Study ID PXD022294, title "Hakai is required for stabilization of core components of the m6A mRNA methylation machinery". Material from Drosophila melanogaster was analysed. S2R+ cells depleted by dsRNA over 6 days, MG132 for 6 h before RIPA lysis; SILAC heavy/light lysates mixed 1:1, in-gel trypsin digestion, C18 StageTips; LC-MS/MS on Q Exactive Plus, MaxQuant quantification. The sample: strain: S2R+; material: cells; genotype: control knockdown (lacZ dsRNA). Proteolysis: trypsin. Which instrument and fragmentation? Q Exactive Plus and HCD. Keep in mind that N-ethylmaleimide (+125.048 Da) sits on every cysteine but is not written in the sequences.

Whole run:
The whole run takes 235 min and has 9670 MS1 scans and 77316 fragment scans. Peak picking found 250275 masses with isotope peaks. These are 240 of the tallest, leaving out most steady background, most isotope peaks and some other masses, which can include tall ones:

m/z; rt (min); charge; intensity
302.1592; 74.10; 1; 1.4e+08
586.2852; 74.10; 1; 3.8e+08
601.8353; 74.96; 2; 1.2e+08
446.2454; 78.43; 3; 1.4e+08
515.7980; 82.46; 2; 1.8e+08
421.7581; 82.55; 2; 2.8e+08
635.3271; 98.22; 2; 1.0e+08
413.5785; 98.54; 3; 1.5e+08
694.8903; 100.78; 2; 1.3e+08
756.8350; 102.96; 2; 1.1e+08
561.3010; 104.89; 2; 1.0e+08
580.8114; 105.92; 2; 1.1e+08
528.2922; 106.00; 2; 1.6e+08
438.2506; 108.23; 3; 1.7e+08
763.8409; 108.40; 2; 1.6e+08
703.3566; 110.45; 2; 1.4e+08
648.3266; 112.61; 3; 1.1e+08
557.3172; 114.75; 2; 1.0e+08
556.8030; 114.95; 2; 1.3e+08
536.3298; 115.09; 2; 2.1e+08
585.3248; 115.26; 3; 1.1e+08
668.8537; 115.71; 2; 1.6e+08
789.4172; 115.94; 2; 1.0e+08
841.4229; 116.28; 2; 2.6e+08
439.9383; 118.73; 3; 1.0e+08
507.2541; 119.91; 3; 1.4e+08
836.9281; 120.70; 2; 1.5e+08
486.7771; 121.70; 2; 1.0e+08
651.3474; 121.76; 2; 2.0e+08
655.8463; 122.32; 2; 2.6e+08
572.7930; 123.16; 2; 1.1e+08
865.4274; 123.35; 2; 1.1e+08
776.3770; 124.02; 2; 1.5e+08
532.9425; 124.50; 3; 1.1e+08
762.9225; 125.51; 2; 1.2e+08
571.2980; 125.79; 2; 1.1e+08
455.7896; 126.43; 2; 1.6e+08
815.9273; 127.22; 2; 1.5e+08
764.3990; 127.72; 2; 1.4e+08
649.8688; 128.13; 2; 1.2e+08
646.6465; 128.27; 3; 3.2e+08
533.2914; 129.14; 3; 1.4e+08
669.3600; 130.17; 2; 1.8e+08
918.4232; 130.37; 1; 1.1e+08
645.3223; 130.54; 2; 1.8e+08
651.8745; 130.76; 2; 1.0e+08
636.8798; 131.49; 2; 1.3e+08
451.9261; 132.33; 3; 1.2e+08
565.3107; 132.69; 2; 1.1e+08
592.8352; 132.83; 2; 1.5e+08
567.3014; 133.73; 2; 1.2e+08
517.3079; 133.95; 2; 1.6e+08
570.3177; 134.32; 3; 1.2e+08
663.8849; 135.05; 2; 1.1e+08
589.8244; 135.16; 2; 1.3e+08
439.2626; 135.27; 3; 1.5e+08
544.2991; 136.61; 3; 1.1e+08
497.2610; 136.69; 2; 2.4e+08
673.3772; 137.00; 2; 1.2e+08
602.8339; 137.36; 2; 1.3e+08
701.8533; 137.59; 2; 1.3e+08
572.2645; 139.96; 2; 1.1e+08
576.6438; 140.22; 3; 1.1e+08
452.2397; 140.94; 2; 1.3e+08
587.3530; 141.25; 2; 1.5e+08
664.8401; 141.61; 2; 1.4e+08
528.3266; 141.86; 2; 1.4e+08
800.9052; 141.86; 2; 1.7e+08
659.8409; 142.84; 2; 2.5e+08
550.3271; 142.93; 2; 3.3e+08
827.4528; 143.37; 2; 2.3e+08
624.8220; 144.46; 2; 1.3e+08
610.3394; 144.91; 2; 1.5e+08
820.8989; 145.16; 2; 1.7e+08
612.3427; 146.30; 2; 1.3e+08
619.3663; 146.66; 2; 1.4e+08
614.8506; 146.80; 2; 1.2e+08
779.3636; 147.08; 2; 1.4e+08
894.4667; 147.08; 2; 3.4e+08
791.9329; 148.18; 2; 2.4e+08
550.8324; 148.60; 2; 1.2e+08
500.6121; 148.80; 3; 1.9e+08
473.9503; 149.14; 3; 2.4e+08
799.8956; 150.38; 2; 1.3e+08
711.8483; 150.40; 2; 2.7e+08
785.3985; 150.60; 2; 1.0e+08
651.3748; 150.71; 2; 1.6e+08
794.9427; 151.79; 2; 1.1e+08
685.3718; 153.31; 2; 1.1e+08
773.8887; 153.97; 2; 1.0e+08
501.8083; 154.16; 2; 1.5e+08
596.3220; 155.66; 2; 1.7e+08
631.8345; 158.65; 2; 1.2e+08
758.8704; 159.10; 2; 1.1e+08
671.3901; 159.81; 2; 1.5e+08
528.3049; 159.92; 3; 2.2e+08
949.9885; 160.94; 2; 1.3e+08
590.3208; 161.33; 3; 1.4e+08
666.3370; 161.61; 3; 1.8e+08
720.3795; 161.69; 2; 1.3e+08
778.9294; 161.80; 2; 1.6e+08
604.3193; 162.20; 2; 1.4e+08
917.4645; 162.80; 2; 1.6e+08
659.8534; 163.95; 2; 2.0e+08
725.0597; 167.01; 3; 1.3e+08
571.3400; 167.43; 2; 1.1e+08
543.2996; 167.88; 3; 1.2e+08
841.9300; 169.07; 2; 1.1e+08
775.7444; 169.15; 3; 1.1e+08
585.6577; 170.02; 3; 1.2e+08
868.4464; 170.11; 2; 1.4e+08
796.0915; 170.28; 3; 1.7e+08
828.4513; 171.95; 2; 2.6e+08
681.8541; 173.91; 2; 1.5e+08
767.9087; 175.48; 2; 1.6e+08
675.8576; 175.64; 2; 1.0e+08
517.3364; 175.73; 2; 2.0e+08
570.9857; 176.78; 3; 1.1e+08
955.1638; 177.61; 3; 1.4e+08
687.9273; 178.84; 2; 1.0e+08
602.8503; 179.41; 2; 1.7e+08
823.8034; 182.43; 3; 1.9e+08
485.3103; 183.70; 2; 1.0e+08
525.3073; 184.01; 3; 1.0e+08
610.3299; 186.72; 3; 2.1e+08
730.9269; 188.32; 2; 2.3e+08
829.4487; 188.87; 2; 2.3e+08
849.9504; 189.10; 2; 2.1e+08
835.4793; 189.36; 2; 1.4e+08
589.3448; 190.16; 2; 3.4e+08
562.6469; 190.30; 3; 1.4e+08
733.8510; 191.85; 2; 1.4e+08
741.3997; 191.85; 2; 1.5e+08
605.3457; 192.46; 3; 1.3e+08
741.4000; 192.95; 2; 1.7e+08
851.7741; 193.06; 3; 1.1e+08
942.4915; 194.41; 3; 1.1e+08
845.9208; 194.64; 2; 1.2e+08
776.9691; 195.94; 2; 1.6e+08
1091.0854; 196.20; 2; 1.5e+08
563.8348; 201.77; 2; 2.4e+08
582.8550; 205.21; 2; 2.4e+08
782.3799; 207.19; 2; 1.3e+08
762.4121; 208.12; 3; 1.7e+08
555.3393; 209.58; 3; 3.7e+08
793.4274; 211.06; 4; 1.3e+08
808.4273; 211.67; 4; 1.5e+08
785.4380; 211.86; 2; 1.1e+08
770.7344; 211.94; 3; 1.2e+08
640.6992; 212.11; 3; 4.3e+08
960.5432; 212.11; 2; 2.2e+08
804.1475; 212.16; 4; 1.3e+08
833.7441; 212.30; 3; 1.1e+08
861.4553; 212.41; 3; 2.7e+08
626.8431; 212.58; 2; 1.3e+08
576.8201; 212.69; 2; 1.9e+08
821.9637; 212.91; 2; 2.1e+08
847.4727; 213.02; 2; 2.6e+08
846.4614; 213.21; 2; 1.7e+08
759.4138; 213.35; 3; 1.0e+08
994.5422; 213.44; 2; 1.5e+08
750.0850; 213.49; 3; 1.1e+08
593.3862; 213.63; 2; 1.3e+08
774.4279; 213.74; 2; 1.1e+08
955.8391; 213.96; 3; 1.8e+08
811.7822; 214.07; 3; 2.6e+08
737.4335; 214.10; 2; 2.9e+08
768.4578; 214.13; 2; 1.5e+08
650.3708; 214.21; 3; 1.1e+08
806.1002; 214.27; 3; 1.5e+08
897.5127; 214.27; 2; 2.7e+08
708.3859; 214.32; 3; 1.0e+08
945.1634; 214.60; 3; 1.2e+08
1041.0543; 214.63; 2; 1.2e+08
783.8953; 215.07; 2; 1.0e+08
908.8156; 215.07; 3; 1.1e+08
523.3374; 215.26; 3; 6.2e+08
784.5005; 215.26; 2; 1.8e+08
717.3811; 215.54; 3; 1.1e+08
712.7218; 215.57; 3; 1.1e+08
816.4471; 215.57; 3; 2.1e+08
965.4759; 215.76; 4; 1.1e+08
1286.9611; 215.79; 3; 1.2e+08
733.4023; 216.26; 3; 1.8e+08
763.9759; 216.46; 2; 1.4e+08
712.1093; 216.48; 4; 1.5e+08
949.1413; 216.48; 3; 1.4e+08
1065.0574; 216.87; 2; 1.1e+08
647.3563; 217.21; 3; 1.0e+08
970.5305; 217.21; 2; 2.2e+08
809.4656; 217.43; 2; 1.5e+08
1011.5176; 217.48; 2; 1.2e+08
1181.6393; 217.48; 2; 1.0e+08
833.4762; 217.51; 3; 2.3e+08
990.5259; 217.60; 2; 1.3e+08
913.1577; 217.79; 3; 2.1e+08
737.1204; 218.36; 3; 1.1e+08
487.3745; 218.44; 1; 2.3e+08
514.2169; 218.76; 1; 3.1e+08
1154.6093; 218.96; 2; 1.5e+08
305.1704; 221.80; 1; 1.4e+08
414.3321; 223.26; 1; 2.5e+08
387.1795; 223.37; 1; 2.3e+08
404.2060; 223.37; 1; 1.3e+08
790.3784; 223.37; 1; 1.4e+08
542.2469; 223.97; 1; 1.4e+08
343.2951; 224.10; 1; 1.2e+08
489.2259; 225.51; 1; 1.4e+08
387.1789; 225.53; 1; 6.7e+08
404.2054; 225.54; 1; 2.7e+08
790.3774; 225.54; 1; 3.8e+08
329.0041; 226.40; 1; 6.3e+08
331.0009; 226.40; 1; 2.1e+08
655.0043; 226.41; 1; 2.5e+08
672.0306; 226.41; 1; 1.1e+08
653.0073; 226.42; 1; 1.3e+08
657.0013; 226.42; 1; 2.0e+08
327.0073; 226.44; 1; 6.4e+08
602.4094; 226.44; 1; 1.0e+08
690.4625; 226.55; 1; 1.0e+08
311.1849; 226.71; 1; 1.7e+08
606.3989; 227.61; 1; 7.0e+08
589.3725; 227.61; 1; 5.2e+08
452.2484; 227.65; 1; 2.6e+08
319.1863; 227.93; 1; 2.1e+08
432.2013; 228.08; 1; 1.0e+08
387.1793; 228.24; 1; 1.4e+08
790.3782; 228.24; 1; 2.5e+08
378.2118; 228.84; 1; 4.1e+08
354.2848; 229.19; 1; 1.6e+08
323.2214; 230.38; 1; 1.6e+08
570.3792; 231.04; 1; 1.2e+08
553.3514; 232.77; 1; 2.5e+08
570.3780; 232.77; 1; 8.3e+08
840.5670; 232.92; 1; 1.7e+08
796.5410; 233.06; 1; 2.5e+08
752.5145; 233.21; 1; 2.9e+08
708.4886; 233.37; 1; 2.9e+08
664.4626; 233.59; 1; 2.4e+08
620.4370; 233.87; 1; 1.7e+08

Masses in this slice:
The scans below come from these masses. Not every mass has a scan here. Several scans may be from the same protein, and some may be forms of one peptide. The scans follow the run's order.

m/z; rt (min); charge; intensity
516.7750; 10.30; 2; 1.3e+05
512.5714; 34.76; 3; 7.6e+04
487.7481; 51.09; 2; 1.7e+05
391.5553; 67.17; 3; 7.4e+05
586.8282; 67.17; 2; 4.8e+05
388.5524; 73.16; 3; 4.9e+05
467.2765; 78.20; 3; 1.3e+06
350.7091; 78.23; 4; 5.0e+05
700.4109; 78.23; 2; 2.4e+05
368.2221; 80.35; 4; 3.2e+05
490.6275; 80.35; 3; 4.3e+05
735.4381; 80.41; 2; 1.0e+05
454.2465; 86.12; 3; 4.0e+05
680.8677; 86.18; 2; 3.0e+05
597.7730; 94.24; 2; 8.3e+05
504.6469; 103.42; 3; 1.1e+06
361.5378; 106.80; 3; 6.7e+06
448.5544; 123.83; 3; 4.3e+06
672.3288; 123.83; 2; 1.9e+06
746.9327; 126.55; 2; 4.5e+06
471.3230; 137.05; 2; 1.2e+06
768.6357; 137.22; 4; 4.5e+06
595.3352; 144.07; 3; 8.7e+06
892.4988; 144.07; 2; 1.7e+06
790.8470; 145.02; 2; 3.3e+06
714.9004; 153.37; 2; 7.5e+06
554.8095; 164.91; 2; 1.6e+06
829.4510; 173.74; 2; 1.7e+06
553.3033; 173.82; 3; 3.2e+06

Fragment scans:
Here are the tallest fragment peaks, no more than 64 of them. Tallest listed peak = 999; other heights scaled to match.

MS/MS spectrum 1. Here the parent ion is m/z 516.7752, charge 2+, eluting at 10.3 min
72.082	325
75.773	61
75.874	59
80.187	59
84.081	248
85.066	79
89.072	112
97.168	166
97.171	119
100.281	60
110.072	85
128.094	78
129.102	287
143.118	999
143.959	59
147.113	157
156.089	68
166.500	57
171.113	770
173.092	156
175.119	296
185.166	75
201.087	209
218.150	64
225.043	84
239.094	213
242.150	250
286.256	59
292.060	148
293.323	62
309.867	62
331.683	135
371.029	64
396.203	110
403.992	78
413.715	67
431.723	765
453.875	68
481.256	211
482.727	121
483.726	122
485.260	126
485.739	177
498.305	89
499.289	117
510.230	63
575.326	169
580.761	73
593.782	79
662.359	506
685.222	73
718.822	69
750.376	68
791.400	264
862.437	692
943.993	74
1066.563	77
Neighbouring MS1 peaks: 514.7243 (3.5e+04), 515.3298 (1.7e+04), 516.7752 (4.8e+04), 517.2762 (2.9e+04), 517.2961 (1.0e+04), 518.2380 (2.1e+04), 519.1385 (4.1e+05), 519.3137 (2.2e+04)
Peptide: AVAESSANKR, probability 99%
Fragment assignments:
  143.118 a2
  171.113 b2
  431.723 y8^2
  862.437 y8
  662.359 y6
  72.082 immonium V
  175.119 y1
  791.400 y7
  242.150 b3
  84.081 immonium K-NH3
  481.256 y9^2
  201.087 internal AE
  575.326 y5
  173.092 internal AE-CO
  331.683 y6^2
  396.203 y7^2

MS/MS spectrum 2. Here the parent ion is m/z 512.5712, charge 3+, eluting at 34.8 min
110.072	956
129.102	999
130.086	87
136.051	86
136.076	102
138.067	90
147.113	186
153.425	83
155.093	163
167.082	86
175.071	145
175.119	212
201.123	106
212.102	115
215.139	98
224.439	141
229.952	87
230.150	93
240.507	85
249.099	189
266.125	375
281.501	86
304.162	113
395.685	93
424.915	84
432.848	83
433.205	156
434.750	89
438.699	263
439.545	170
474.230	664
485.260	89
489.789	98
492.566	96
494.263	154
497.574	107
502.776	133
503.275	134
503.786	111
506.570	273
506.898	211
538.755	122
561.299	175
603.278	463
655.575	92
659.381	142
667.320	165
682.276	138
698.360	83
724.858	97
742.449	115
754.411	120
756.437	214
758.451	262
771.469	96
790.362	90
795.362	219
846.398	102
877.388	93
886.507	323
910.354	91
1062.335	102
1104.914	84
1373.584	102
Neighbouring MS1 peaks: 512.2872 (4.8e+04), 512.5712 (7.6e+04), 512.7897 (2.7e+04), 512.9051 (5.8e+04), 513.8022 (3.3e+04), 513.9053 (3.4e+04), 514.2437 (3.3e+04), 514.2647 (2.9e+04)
Peptide: DSKETVSCKEER, probability 99%
Fragment assignments:
  474.230 y11^3
  603.278 y9^2
  506.570 parent-H2O^3
  438.699 y6^2
  175.119 y1
  506.898 parent-NH3^3
  561.299 y4
  667.320 y10^2
  433.205 y3
  175.071 a2
  538.755 y8^2
  304.162 y2

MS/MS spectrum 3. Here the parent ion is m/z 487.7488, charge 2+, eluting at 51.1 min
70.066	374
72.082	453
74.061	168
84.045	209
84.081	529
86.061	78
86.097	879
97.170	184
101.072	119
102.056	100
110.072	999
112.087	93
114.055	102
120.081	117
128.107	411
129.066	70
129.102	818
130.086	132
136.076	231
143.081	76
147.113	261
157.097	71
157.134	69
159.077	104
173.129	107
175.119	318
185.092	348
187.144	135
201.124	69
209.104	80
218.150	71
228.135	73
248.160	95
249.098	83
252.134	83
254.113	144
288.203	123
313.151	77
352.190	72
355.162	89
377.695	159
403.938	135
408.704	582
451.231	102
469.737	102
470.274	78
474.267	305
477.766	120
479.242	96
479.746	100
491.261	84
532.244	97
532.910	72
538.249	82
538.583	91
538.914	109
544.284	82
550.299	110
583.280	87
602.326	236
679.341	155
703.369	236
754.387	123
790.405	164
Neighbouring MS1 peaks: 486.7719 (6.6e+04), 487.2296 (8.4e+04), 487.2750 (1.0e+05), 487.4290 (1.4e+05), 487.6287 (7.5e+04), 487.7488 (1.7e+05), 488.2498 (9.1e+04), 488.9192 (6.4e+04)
Peptide: [Acetyl]-AASTQGEIR, probability 99%
Fragment assignments:
  86.097 immonium L/I
  185.092 b2
  175.119 y1
  474.267 y4
  703.369 y6
  602.326 y5
  84.045 immonium E-H2O
  74.061 immonium T
  790.405 y7
  254.113 b3-H2O
  288.203 y2
  101.072 immonium Q
  114.055 b1
  102.056 immonium E
  112.087 immonium R-NH3
  355.162 b4-H2O
  86.061 a1
  352.190 y6^2
  157.097 a2

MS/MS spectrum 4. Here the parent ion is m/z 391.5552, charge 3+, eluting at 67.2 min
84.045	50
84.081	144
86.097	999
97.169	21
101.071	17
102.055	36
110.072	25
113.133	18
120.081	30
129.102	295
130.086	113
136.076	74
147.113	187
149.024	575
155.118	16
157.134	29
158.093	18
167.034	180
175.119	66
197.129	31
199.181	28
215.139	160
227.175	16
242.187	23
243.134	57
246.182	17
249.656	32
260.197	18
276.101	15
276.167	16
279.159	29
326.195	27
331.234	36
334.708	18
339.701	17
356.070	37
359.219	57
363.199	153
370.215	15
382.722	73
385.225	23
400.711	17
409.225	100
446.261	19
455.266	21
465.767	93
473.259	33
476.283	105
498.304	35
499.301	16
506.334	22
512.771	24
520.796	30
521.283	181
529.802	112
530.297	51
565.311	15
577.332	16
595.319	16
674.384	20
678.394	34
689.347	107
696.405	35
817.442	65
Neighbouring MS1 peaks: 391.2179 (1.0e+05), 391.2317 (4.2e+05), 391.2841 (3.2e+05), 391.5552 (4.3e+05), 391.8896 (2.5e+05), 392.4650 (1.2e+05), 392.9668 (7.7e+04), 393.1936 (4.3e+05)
Peptide: IEIKNEDALK, probability 99%
Fragment assignments:
  86.097 immonium L/I
  129.102 y1-H2O
  147.113 y1
  521.283 y9-H2O^2
  215.139 a2
  84.081 immonium K-NH3
  130.086 y1-NH3
  689.347 y6
  409.225 y7^2
  465.767 y8^2
  817.442 y7
  243.134 b2
  84.045 immonium E-H2O
  102.055 immonium E
  331.234 y3
  242.187 y2-H2O
  446.261 y4
  260.197 y2
  400.711 y7-NH3^2
Probable co-eluting peptide: ILRDPTLSTR [z=3] - y1 175.119, b2 227.175, y2 276.167, y3 363.199, y4 476.283, b4 498.304, y5 577.332, y6 674.384, b6 696.405

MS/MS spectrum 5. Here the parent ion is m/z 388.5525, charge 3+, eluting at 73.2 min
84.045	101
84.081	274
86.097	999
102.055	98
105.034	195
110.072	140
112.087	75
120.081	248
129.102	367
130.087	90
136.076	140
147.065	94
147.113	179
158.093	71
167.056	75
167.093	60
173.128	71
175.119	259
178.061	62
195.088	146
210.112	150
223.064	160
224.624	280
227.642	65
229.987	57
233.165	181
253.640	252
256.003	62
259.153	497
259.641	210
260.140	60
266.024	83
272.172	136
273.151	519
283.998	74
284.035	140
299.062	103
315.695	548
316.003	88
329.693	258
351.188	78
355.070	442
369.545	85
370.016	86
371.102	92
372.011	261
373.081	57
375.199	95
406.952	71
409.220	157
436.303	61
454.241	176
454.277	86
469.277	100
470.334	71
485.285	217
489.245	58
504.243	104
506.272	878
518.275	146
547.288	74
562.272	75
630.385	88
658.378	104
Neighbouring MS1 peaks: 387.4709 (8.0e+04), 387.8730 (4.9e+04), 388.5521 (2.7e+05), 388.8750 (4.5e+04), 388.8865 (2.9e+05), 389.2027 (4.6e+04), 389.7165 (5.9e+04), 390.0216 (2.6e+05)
Peptide: GHRPPLPSFR, probability 99%
Fragment assignments:
  86.097 immonium L/I
  506.272 y4
  273.151 b5^2
  224.624 b4^2
  175.119 y1
  329.693 b6^2
  253.640 y4^2
  120.081 immonium F
  485.285 y8^2
  409.220 y3
  195.088 b2
  110.072 immonium H
  658.378 b6
  630.385 a6
  369.545 y9^3
  351.188 b3
  112.087 immonium R-NH3
  158.093 y1-NH3
  167.093 a2
  489.245 y4-NH3

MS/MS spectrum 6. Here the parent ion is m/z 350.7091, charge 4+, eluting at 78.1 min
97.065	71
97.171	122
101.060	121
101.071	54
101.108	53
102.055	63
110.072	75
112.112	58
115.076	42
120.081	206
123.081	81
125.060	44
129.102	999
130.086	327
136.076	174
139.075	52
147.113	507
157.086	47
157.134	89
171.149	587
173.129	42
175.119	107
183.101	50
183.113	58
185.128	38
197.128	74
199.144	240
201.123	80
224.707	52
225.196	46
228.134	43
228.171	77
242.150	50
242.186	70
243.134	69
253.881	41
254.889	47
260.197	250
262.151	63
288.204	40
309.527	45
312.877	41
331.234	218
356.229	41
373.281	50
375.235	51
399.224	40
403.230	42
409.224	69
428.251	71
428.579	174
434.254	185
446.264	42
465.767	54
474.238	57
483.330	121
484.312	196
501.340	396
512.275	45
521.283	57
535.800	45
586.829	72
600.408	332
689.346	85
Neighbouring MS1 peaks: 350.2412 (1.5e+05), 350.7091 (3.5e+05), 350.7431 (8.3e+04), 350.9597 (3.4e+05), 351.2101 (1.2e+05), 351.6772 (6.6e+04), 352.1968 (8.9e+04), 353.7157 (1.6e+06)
Compared with scan 4, the neutral mass is about 227.16 Da heavier. The peaks in common include scan 4's y1, y2, y3, y4, y6, y7^2 and y8^2.
Peptide: VKIEIKNEDALK, probability 99%
Fragment assignments:
  129.102 y1-H2O
  147.113 y1
  130.086 y1-NH3
  260.197 y2
  331.234 y3
  484.312 internal KIEI
  434.254 y11^3
  689.346 y6
  228.171 b2
  586.829 y10^2
  428.251 y4-H2O
  242.186 y2-H2O
  409.224 y7^2
  102.055 immonium E
  521.283 y9-H2O^2
  465.767 y8^2
  101.108 immonium K
  446.264 y4
  356.229 internal IKN

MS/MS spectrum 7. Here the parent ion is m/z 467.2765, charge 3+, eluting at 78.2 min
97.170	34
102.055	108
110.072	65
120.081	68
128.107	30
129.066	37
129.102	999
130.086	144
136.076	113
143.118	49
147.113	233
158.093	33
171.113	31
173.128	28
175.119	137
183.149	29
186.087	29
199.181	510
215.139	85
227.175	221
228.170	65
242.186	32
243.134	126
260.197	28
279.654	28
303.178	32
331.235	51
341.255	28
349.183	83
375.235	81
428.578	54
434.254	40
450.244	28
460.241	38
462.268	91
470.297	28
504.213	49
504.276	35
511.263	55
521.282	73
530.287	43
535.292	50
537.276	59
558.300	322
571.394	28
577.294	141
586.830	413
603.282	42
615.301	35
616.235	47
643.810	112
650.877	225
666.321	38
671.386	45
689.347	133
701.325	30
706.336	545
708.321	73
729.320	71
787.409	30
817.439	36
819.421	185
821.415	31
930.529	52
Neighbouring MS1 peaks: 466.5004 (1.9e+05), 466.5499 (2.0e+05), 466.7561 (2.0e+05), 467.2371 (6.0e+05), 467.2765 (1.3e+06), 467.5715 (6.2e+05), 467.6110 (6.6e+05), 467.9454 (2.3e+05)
Same neutral mass as scan 6, in a different charge state and at about the same time. Shared peaks include that scan's b2, y1, y2, y3, y6, y10^2 and y11^3.
Peptide: VKIEIKNEDALK, probability 99%
Fragment assignments:
  129.102 y1-H2O
  586.830 y10^2
  147.113 y1
  650.877 y11^2
  130.086 y1-NH3
  689.347 y6
  102.055 immonium E
  521.282 y9-H2O^2
  228.170 b2
  930.529 y8
  331.235 y3
  530.287 y9^2
  434.254 y11^3
  817.439 y7
  242.186 y2-H2O
  260.197 y2
  470.297 b4
  341.255 b3
Probable co-eluting peptide: KMEDVEESFQR [z=3] - y1 175.119, y2 303.178, y3 450.244, b4 504.213, y4 537.276, b5 603.282, y5 666.321

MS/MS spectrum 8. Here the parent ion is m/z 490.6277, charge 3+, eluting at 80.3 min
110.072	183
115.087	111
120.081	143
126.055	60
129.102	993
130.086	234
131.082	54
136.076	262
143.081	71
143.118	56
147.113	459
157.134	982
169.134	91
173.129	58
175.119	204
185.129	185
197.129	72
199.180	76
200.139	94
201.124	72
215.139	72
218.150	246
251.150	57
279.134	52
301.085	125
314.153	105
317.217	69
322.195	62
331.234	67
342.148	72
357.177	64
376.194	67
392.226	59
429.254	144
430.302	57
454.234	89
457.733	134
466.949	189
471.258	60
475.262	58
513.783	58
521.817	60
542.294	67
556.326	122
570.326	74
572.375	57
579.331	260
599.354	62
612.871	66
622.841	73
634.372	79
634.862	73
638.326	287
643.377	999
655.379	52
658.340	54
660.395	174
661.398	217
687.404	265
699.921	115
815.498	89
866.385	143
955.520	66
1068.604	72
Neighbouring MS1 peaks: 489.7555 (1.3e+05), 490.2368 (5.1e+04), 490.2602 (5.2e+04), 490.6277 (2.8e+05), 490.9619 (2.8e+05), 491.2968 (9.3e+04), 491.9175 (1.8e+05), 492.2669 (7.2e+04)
Peptide: AIKDNLKDQIIAK, probability 99%
Fragment assignments:
  643.377 y11^2
  129.102 y1-H2O
  157.134 a2
  147.113 y1
  687.404 y6
  579.331 y10^2
  218.150 y2
  130.086 y1-NH3
  466.949 y12^3
  185.129 b2
  429.254 y11^3
  699.921 y12^2
  200.139 y2-H2O
  815.498 y7
  634.372 y11-H2O^2
  570.326 b10^2
  634.862 y11-NH3^2
  201.124 y2-NH3
  542.294 b5
  331.234 y3
  357.177 internal DQI
  521.817 y9^2
  471.258 internal IKDN
  513.783 b9^2
  572.375 y5
  655.379 b6

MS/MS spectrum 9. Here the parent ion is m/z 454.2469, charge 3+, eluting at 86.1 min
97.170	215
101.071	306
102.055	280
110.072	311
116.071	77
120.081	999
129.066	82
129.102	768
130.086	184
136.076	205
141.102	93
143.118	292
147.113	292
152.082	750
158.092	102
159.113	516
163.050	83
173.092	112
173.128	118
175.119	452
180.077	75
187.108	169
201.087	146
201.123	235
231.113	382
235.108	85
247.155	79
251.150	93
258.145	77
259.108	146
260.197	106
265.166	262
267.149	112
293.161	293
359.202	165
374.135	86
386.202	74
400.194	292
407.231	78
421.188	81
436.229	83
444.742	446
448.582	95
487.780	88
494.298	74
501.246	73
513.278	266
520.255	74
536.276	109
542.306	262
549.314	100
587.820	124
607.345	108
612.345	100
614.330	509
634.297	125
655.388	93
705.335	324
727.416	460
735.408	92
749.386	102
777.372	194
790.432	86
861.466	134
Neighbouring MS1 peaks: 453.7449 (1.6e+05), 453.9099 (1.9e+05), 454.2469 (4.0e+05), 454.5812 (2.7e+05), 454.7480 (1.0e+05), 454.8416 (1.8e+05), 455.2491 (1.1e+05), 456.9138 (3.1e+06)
Peptide: RNEIVNVEIM[Oxidation]K, probability 90%
Fragment assignments:
  129.102 y1-H2O
  147.113 y1
  400.194 b3
  102.055 immonium E
  513.278 b4
  130.086 y1-NH3
  536.276 y4
  749.386 y6
  612.345 b5
  407.231 y3

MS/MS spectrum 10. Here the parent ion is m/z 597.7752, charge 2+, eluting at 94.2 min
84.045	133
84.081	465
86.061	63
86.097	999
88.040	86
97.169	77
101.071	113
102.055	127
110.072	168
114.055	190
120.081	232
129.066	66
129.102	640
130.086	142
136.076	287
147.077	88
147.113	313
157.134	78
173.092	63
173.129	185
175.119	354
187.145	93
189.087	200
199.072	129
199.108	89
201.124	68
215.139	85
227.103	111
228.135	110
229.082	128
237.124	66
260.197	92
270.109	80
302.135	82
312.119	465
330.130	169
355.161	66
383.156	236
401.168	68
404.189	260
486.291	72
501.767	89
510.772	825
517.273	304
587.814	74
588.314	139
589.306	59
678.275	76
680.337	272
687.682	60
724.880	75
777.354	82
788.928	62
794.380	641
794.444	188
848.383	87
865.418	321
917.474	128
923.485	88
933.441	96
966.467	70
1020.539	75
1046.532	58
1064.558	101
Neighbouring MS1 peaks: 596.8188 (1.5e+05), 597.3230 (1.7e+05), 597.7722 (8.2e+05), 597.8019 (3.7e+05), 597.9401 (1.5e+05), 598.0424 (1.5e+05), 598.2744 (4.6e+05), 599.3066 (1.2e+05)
Peptide: [Acetyl]-ADTANYINDR, probability 99%
Fragment assignments:
  86.097 immonium L/I
  794.380 y6
  312.119 b3-H2O
  175.119 y1
  865.418 y7
  517.273 y4
  136.076 immonium Y
  680.337 y5
  404.189 y3
  383.156 b4-H2O
  114.055 b1
  330.130 b3
  229.082 b2
  228.135 internal IN
  848.383 y7-NH3
  88.040 immonium D
  777.354 y6-NH3
  302.135 a3
  678.275 b6
  966.467 y8
  401.168 b4
  86.061 a1
  173.092 internal TA

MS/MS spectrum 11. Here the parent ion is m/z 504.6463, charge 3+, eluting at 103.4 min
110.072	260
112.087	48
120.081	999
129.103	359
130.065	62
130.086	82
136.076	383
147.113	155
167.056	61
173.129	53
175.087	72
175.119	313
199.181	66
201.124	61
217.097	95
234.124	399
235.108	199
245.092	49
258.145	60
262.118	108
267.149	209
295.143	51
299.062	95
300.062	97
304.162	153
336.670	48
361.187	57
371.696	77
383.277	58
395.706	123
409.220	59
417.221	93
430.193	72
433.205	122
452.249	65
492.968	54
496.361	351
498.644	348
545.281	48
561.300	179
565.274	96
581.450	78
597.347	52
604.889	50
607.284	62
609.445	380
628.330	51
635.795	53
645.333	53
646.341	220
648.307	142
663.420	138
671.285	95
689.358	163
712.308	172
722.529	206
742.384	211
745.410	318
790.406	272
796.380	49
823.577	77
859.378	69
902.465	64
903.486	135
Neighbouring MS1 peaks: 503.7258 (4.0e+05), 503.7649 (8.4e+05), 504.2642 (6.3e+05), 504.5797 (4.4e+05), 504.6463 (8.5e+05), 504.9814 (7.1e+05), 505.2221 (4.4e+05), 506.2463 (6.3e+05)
Peptide: RLLIILTQKEER, probability 99%
Fragment assignments:
  609.445 b5
  496.361 b4
  498.644 parent-H2O^3
  175.119 y1
  790.406 y6
  722.529 b6
  561.300 y4
  689.358 y5
  304.162 y2
  903.486 y7
  395.706 y6^2
  433.205 y3
  581.450 a5
  823.577 b7
  452.249 y7^2
  383.277 b3
  604.889 b10^2
  336.670 y5-NH3^2
  112.087 immonium R-NH3

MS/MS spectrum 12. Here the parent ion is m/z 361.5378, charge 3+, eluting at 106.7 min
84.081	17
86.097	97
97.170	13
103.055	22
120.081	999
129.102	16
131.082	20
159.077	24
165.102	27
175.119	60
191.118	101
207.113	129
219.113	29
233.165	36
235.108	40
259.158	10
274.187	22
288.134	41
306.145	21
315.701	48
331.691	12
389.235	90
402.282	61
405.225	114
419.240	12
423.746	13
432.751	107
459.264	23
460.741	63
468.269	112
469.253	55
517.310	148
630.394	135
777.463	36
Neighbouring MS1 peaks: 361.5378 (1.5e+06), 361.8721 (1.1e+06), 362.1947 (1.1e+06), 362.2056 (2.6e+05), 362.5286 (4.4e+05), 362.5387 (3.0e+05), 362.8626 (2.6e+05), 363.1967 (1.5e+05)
Peptide: FASFIDKVR, probability 99%
Fragment assignments:
  120.081 immonium F
  517.310 y4
  630.394 y5
  207.113 internal SF-CO
  468.269 y8^2
  432.751 y7^2
  191.118 a2
  86.097 immonium L/I
  389.235 y6^2
  402.282 y3
  175.119 y1
  315.701 y5^2
  288.134 b3-H2O
  235.108 internal SF
  777.463 y6
  219.113 b2
  159.077 internal AS
  459.264 y8-H2O^2
  274.187 y2
  306.145 b3
  131.082 internal AS-CO
  84.081 immonium K-NH3
  423.746 y7-H2O^2
  259.158 y4^2

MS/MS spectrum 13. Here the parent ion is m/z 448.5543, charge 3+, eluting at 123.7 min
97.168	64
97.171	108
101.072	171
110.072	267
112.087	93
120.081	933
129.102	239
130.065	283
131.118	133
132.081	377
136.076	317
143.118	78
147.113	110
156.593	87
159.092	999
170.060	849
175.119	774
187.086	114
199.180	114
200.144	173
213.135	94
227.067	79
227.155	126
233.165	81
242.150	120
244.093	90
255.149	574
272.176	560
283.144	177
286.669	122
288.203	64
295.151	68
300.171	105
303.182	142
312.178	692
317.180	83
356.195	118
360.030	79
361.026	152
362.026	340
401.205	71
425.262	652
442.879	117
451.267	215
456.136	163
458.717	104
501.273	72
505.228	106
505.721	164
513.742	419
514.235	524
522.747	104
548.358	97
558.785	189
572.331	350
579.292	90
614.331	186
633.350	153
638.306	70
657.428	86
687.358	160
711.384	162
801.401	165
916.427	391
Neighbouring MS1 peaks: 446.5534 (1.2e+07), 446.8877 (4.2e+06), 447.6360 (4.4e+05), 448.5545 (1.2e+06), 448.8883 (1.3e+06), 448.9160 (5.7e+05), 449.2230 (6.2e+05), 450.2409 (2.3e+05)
Peptide: WLQDNDFLHR, probability 99%
Fragment assignments:
  159.092 immonium W
  120.081 immonium F
  175.119 y1
  312.178 y2
  425.262 y3
  272.176 a2
  514.235 y8-NH3^2
  513.742 y8-H2O^2
  916.427 y7
  572.331 y4
  110.072 immonium H
  101.072 immonium Q
  801.401 y6
  687.358 y5
  286.669 y4^2
  242.150 internal LQ
  442.879 parent-NH3^3
  300.171 b2
  522.747 y8^2
  458.717 y7^2
  213.135 y3^2
  112.087 immonium R-NH3
  244.093 internal QD
  579.292 y9^2
  156.593 y2^2
  401.205 y6^2
  295.151 y2-NH3

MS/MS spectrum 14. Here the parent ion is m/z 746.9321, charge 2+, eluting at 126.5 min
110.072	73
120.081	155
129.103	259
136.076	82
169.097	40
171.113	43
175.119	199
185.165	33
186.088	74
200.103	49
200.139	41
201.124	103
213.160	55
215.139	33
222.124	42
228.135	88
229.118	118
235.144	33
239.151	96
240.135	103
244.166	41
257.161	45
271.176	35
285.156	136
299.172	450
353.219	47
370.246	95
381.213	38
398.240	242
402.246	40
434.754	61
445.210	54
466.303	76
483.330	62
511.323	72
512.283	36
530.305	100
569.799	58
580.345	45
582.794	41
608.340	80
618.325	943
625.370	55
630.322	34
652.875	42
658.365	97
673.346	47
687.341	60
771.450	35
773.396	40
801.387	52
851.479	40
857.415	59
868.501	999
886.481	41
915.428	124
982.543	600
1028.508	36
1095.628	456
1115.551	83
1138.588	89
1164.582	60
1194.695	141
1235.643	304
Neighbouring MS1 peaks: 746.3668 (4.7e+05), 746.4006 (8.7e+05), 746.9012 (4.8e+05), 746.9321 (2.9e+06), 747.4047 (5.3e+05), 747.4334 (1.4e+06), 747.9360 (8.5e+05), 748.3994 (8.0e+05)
Peptide: IGQVLNPLQQQVR, probability 99%
Fragment assignments:
  868.501 y7
  982.543 y8
  1095.628 y9
  299.172 b3
  398.240 b4
  175.119 y1
  1194.695 y10
  285.156 internal GQV
  530.305 y4
  658.365 y5
  370.246 a4
  228.135 internal QV
  608.340 b6-NH3
  186.088 internal GQ
  511.323 b5
  483.330 a5
  434.754 y7^2
  213.160 internal VL
  625.370 b6
  257.161 y2-NH3
  171.113 b2
  200.139 internal QV-CO
  402.246 y3
  851.479 y7-NH3
  381.213 b4-NH3
  271.176 a3
  771.450 y6
  185.165 internal VL-CO

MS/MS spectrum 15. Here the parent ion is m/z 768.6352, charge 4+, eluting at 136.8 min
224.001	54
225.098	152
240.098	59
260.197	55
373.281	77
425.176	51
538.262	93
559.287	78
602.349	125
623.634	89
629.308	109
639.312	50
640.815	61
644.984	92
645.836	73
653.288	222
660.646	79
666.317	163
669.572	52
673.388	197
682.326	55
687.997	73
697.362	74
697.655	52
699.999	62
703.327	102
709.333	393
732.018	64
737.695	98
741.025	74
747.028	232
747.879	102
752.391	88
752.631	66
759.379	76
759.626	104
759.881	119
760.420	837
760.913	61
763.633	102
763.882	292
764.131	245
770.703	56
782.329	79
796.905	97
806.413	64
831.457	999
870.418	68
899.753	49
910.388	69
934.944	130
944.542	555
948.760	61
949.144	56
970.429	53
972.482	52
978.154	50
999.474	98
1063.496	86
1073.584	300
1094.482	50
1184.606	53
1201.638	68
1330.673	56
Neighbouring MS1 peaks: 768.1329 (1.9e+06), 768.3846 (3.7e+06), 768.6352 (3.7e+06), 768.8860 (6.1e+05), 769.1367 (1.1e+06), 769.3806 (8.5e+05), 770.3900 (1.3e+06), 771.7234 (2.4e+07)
Peptide: unassigned
Some peaks fit a peptide that may have been co-isolated: HSAELDEQNKKIQAM[Oxidation]EQELASANDLLK [z=4] - b2 225.098, y2 260.197, y3 373.281, b4 425.176, b5 538.262, y5 602.349, b6 653.288, y6 673.388, y7 760.420, b7 782.329, y8 831.457, b8 910.388, y9 944.542, y10 1073.584, y11 1201.638

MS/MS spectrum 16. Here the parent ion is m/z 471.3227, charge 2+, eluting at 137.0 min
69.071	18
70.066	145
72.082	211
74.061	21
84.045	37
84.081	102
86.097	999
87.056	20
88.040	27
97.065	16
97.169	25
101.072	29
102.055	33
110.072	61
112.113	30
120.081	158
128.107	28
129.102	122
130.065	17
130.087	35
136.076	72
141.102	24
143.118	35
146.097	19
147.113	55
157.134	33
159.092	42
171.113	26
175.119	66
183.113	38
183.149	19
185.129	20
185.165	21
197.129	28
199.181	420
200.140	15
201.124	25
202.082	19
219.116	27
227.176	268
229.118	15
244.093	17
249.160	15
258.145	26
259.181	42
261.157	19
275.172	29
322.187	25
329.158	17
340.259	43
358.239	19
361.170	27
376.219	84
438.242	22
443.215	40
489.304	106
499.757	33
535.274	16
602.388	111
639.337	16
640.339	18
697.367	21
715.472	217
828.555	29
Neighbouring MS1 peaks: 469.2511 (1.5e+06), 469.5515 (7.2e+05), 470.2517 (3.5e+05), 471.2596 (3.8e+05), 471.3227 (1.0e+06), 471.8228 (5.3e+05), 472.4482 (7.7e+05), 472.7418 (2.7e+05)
Peptide: LLIILTQK, probability 99%
Fragment assignments:
  86.097 immonium L/I
  199.181 a2
  227.176 b2
  715.472 y6
  129.102 y1-H2O
  602.388 y5
  489.304 y4
  84.081 immonium K-NH3
  376.219 y3
  147.113 y1
  340.259 b3
  84.045 immonium Q-NH3
  130.087 y1-NH3
  101.072 immonium Q
  828.555 y7
  275.172 y2
  258.145 y2-NH3
  74.061 immonium T
  358.239 y6^2

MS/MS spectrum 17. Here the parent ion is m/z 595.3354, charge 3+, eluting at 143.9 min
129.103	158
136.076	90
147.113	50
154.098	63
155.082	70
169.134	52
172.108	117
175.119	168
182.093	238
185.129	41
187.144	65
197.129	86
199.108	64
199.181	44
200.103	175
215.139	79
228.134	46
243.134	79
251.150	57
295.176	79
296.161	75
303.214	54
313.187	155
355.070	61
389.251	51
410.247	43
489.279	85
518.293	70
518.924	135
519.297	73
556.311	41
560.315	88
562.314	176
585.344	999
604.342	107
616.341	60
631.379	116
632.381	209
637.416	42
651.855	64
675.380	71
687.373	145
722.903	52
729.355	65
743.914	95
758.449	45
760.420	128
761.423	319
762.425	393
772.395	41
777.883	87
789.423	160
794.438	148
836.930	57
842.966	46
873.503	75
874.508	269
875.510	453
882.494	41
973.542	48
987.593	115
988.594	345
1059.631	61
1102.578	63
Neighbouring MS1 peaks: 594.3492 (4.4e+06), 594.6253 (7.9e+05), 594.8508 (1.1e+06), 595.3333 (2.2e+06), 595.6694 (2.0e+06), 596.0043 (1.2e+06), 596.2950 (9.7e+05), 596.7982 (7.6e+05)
Peptide: VPTIATVEALNASVDRK, probability 99%
Fragment assignments:
  562.314 y16^3
  789.423 y7
  129.103 y1-H2O
  794.438 y15^2
  687.373 y13^2
  604.342 y5
  743.914 y14^2
  197.129 b2
  675.380 y6
  651.855 y12^2
  1102.578 y10
  303.214 y2
  169.134 a2
  147.113 y1
  973.542 y9
  842.966 y16^2
  882.494 b9
  772.395 y7-NH3

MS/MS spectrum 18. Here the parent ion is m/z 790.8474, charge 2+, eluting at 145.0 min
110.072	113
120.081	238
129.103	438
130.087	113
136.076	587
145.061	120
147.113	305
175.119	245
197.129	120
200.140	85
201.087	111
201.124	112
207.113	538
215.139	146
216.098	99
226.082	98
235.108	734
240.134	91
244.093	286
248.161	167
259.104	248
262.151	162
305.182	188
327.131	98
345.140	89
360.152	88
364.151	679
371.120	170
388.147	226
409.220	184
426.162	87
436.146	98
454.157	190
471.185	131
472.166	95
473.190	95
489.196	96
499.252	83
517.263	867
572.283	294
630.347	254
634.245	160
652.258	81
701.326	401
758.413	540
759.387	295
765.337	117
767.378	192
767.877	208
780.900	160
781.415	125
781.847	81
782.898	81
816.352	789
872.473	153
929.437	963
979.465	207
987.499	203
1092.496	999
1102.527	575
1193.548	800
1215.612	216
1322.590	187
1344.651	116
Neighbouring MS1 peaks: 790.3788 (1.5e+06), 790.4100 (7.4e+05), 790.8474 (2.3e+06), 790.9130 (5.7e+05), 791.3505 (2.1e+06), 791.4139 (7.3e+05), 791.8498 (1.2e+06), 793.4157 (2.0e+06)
Peptide: SGNETYLDEYFSR, probability 99%
Fragment assignments:
  1092.496 y8
  929.437 y7
  1193.548 y9
  816.352 y6
  235.108 internal FS
  136.076 immonium Y
  207.113 internal FS-CO
  701.326 y5
  572.283 y4
  244.093 internal NE
  259.104 b3
  175.119 y1
  120.081 immonium F
  388.147 b4
  1322.590 y10
  409.220 y3
  371.120 b4-NH3
  262.151 y2
  634.245 b6-H2O
  471.185 b5-H2O
  145.061 b2
  765.337 b7
  216.098 internal NE-CO
  327.131 internal NET-H2O
  226.082 internal NE-H2O
  489.196 b5
  472.166 b5-NH3
  345.140 internal NET
  360.152 a4
  652.258 b6
  781.847 parent-H2O^2

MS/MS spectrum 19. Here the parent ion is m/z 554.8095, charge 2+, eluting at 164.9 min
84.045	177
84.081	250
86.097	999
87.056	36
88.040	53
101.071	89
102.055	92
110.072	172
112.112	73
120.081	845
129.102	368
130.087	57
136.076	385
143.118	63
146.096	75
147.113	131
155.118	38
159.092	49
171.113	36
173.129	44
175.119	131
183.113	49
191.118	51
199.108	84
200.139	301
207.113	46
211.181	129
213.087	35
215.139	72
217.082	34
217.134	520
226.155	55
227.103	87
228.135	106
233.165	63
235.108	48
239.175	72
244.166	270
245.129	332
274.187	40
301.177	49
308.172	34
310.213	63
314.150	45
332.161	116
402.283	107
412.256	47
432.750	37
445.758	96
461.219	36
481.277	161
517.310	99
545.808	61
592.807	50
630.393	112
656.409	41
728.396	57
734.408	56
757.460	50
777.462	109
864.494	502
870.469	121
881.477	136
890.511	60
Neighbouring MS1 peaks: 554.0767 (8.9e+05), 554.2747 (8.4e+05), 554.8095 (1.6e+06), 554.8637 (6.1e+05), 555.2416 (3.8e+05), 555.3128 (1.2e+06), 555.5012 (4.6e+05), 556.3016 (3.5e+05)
Peptide: unidentified

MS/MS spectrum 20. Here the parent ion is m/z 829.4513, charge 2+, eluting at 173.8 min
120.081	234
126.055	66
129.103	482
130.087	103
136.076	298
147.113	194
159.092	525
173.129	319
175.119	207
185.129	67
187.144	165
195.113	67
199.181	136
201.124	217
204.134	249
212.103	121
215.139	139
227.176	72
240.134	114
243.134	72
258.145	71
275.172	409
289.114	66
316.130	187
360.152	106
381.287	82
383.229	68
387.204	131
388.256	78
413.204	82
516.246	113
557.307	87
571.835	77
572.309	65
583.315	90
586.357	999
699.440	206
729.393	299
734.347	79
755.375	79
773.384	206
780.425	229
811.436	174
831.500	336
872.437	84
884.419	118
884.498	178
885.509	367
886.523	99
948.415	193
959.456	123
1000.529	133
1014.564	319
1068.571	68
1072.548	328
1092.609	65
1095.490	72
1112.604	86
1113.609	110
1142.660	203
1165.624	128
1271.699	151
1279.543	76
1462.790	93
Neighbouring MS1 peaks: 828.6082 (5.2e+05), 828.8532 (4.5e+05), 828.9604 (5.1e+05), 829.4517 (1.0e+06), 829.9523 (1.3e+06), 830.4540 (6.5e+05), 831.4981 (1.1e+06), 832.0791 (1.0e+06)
Peptide: SLWEKEWIPTIAGK, probability 99%
Fragment assignments:
  586.357 y6
  159.092 immonium W
  129.103 y1-H2O
  275.172 y3
  1072.548 b8
  1014.564 y9
  173.129 a2
  729.393 y12^2
  204.134 y2
  201.124 b2
  699.440 y7
  773.384 b6
  1142.660 y10
  147.113 y1
  316.130 internal WE
  187.144 internal TI-CO
  1271.699 y11
  215.139 internal TI
  387.204 b3
  959.456 b7
  516.246 b4
  130.087 y1-NH3
  557.307 internal LWEK
  755.375 b6-H2O
  388.256 y4
  571.835 y10^2
  258.145 y3-NH3
  383.229 internal PTIA
  185.129 internal IA

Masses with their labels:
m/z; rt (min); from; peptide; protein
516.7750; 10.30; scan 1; AVAESSANKR; Gug
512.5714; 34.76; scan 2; DSKETVSCKEER; Gug
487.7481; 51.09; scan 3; [Acetyl]-AASTQGEIR; Gug
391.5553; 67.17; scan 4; IEIKNEDALK; Gug
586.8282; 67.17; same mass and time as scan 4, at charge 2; IEIKNEDALK; Gug
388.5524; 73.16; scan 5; GHRPPLPSFR; AdipoR
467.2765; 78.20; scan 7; VKIEIKNEDALK; Gug
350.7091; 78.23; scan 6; VKIEIKNEDALK; Gug
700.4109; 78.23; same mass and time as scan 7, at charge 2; VKIEIKNEDALK; Gug
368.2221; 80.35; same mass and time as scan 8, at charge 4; AIKDNLKDQIIAK; ALiX
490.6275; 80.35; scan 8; AIKDNLKDQIIAK; ALiX
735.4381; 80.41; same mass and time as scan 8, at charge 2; AIKDNLKDQIIAK; ALiX
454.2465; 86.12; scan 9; RNEIVNVEIM[Oxidation]K; ALiX
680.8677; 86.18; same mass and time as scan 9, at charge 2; RNEIVNVEIM[Oxidation]K; ALiX
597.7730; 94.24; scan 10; [Acetyl]-ADTANYINDR; BI-1
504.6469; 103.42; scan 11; RLLIILTQKEER; BI-1
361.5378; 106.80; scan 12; FASFIDKVR; KRT1 of Homo sapiens (or a close relative), a contaminant
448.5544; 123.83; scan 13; WLQDNDFLHR; AdipoR
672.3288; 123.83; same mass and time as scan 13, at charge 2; WLQDNDFLHR; AdipoR
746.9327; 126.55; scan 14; IGQVLNPLQQQVR; ALiX
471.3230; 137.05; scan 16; LLIILTQK; BI-1
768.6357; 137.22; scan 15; unlabelled; -
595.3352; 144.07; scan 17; VPTIATVEALNASVDRK; Gug
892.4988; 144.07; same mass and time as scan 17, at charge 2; VPTIATVEALNASVDRK; Gug
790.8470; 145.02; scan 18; SGNETYLDEYFSR; ALiX
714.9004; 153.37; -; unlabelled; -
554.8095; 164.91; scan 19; unlabelled; -
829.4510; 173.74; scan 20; SLWEKEWIPTIAGK; ALiX
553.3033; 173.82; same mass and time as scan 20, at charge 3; SLWEKEWIPTIAGK; ALiX

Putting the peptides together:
- Scans 1, 2, 3, 4, 6, 7 and 17: 6 peptides of Grunge, isoform J (Gug, M9PHT1). These scans cover residues 2-10, 355-364, 437-448, 518-534 and 624-635 of its 2007 residues.
- Scans 5 and 13: 2 peptides of Adiponectin receptor protein (AdipoR, Q9VCY8). These scans cover residues 172-191 of its 444 residues.
- Scans 8, 9, 14, 18 and 20: 5 peptides of ALG-2 interacting protein X (ALiX, Q9VB05). These scans cover residues 202-214, 237-250, 293-305, 376-386 and 606-618 of its 836 residues.
- Scans 10, 11 and 16: 3 peptides of Bax inhibitor 1 (BI-1, Q9VSH3). These scans cover residues 2-11 and 223-234 of its 245 residues.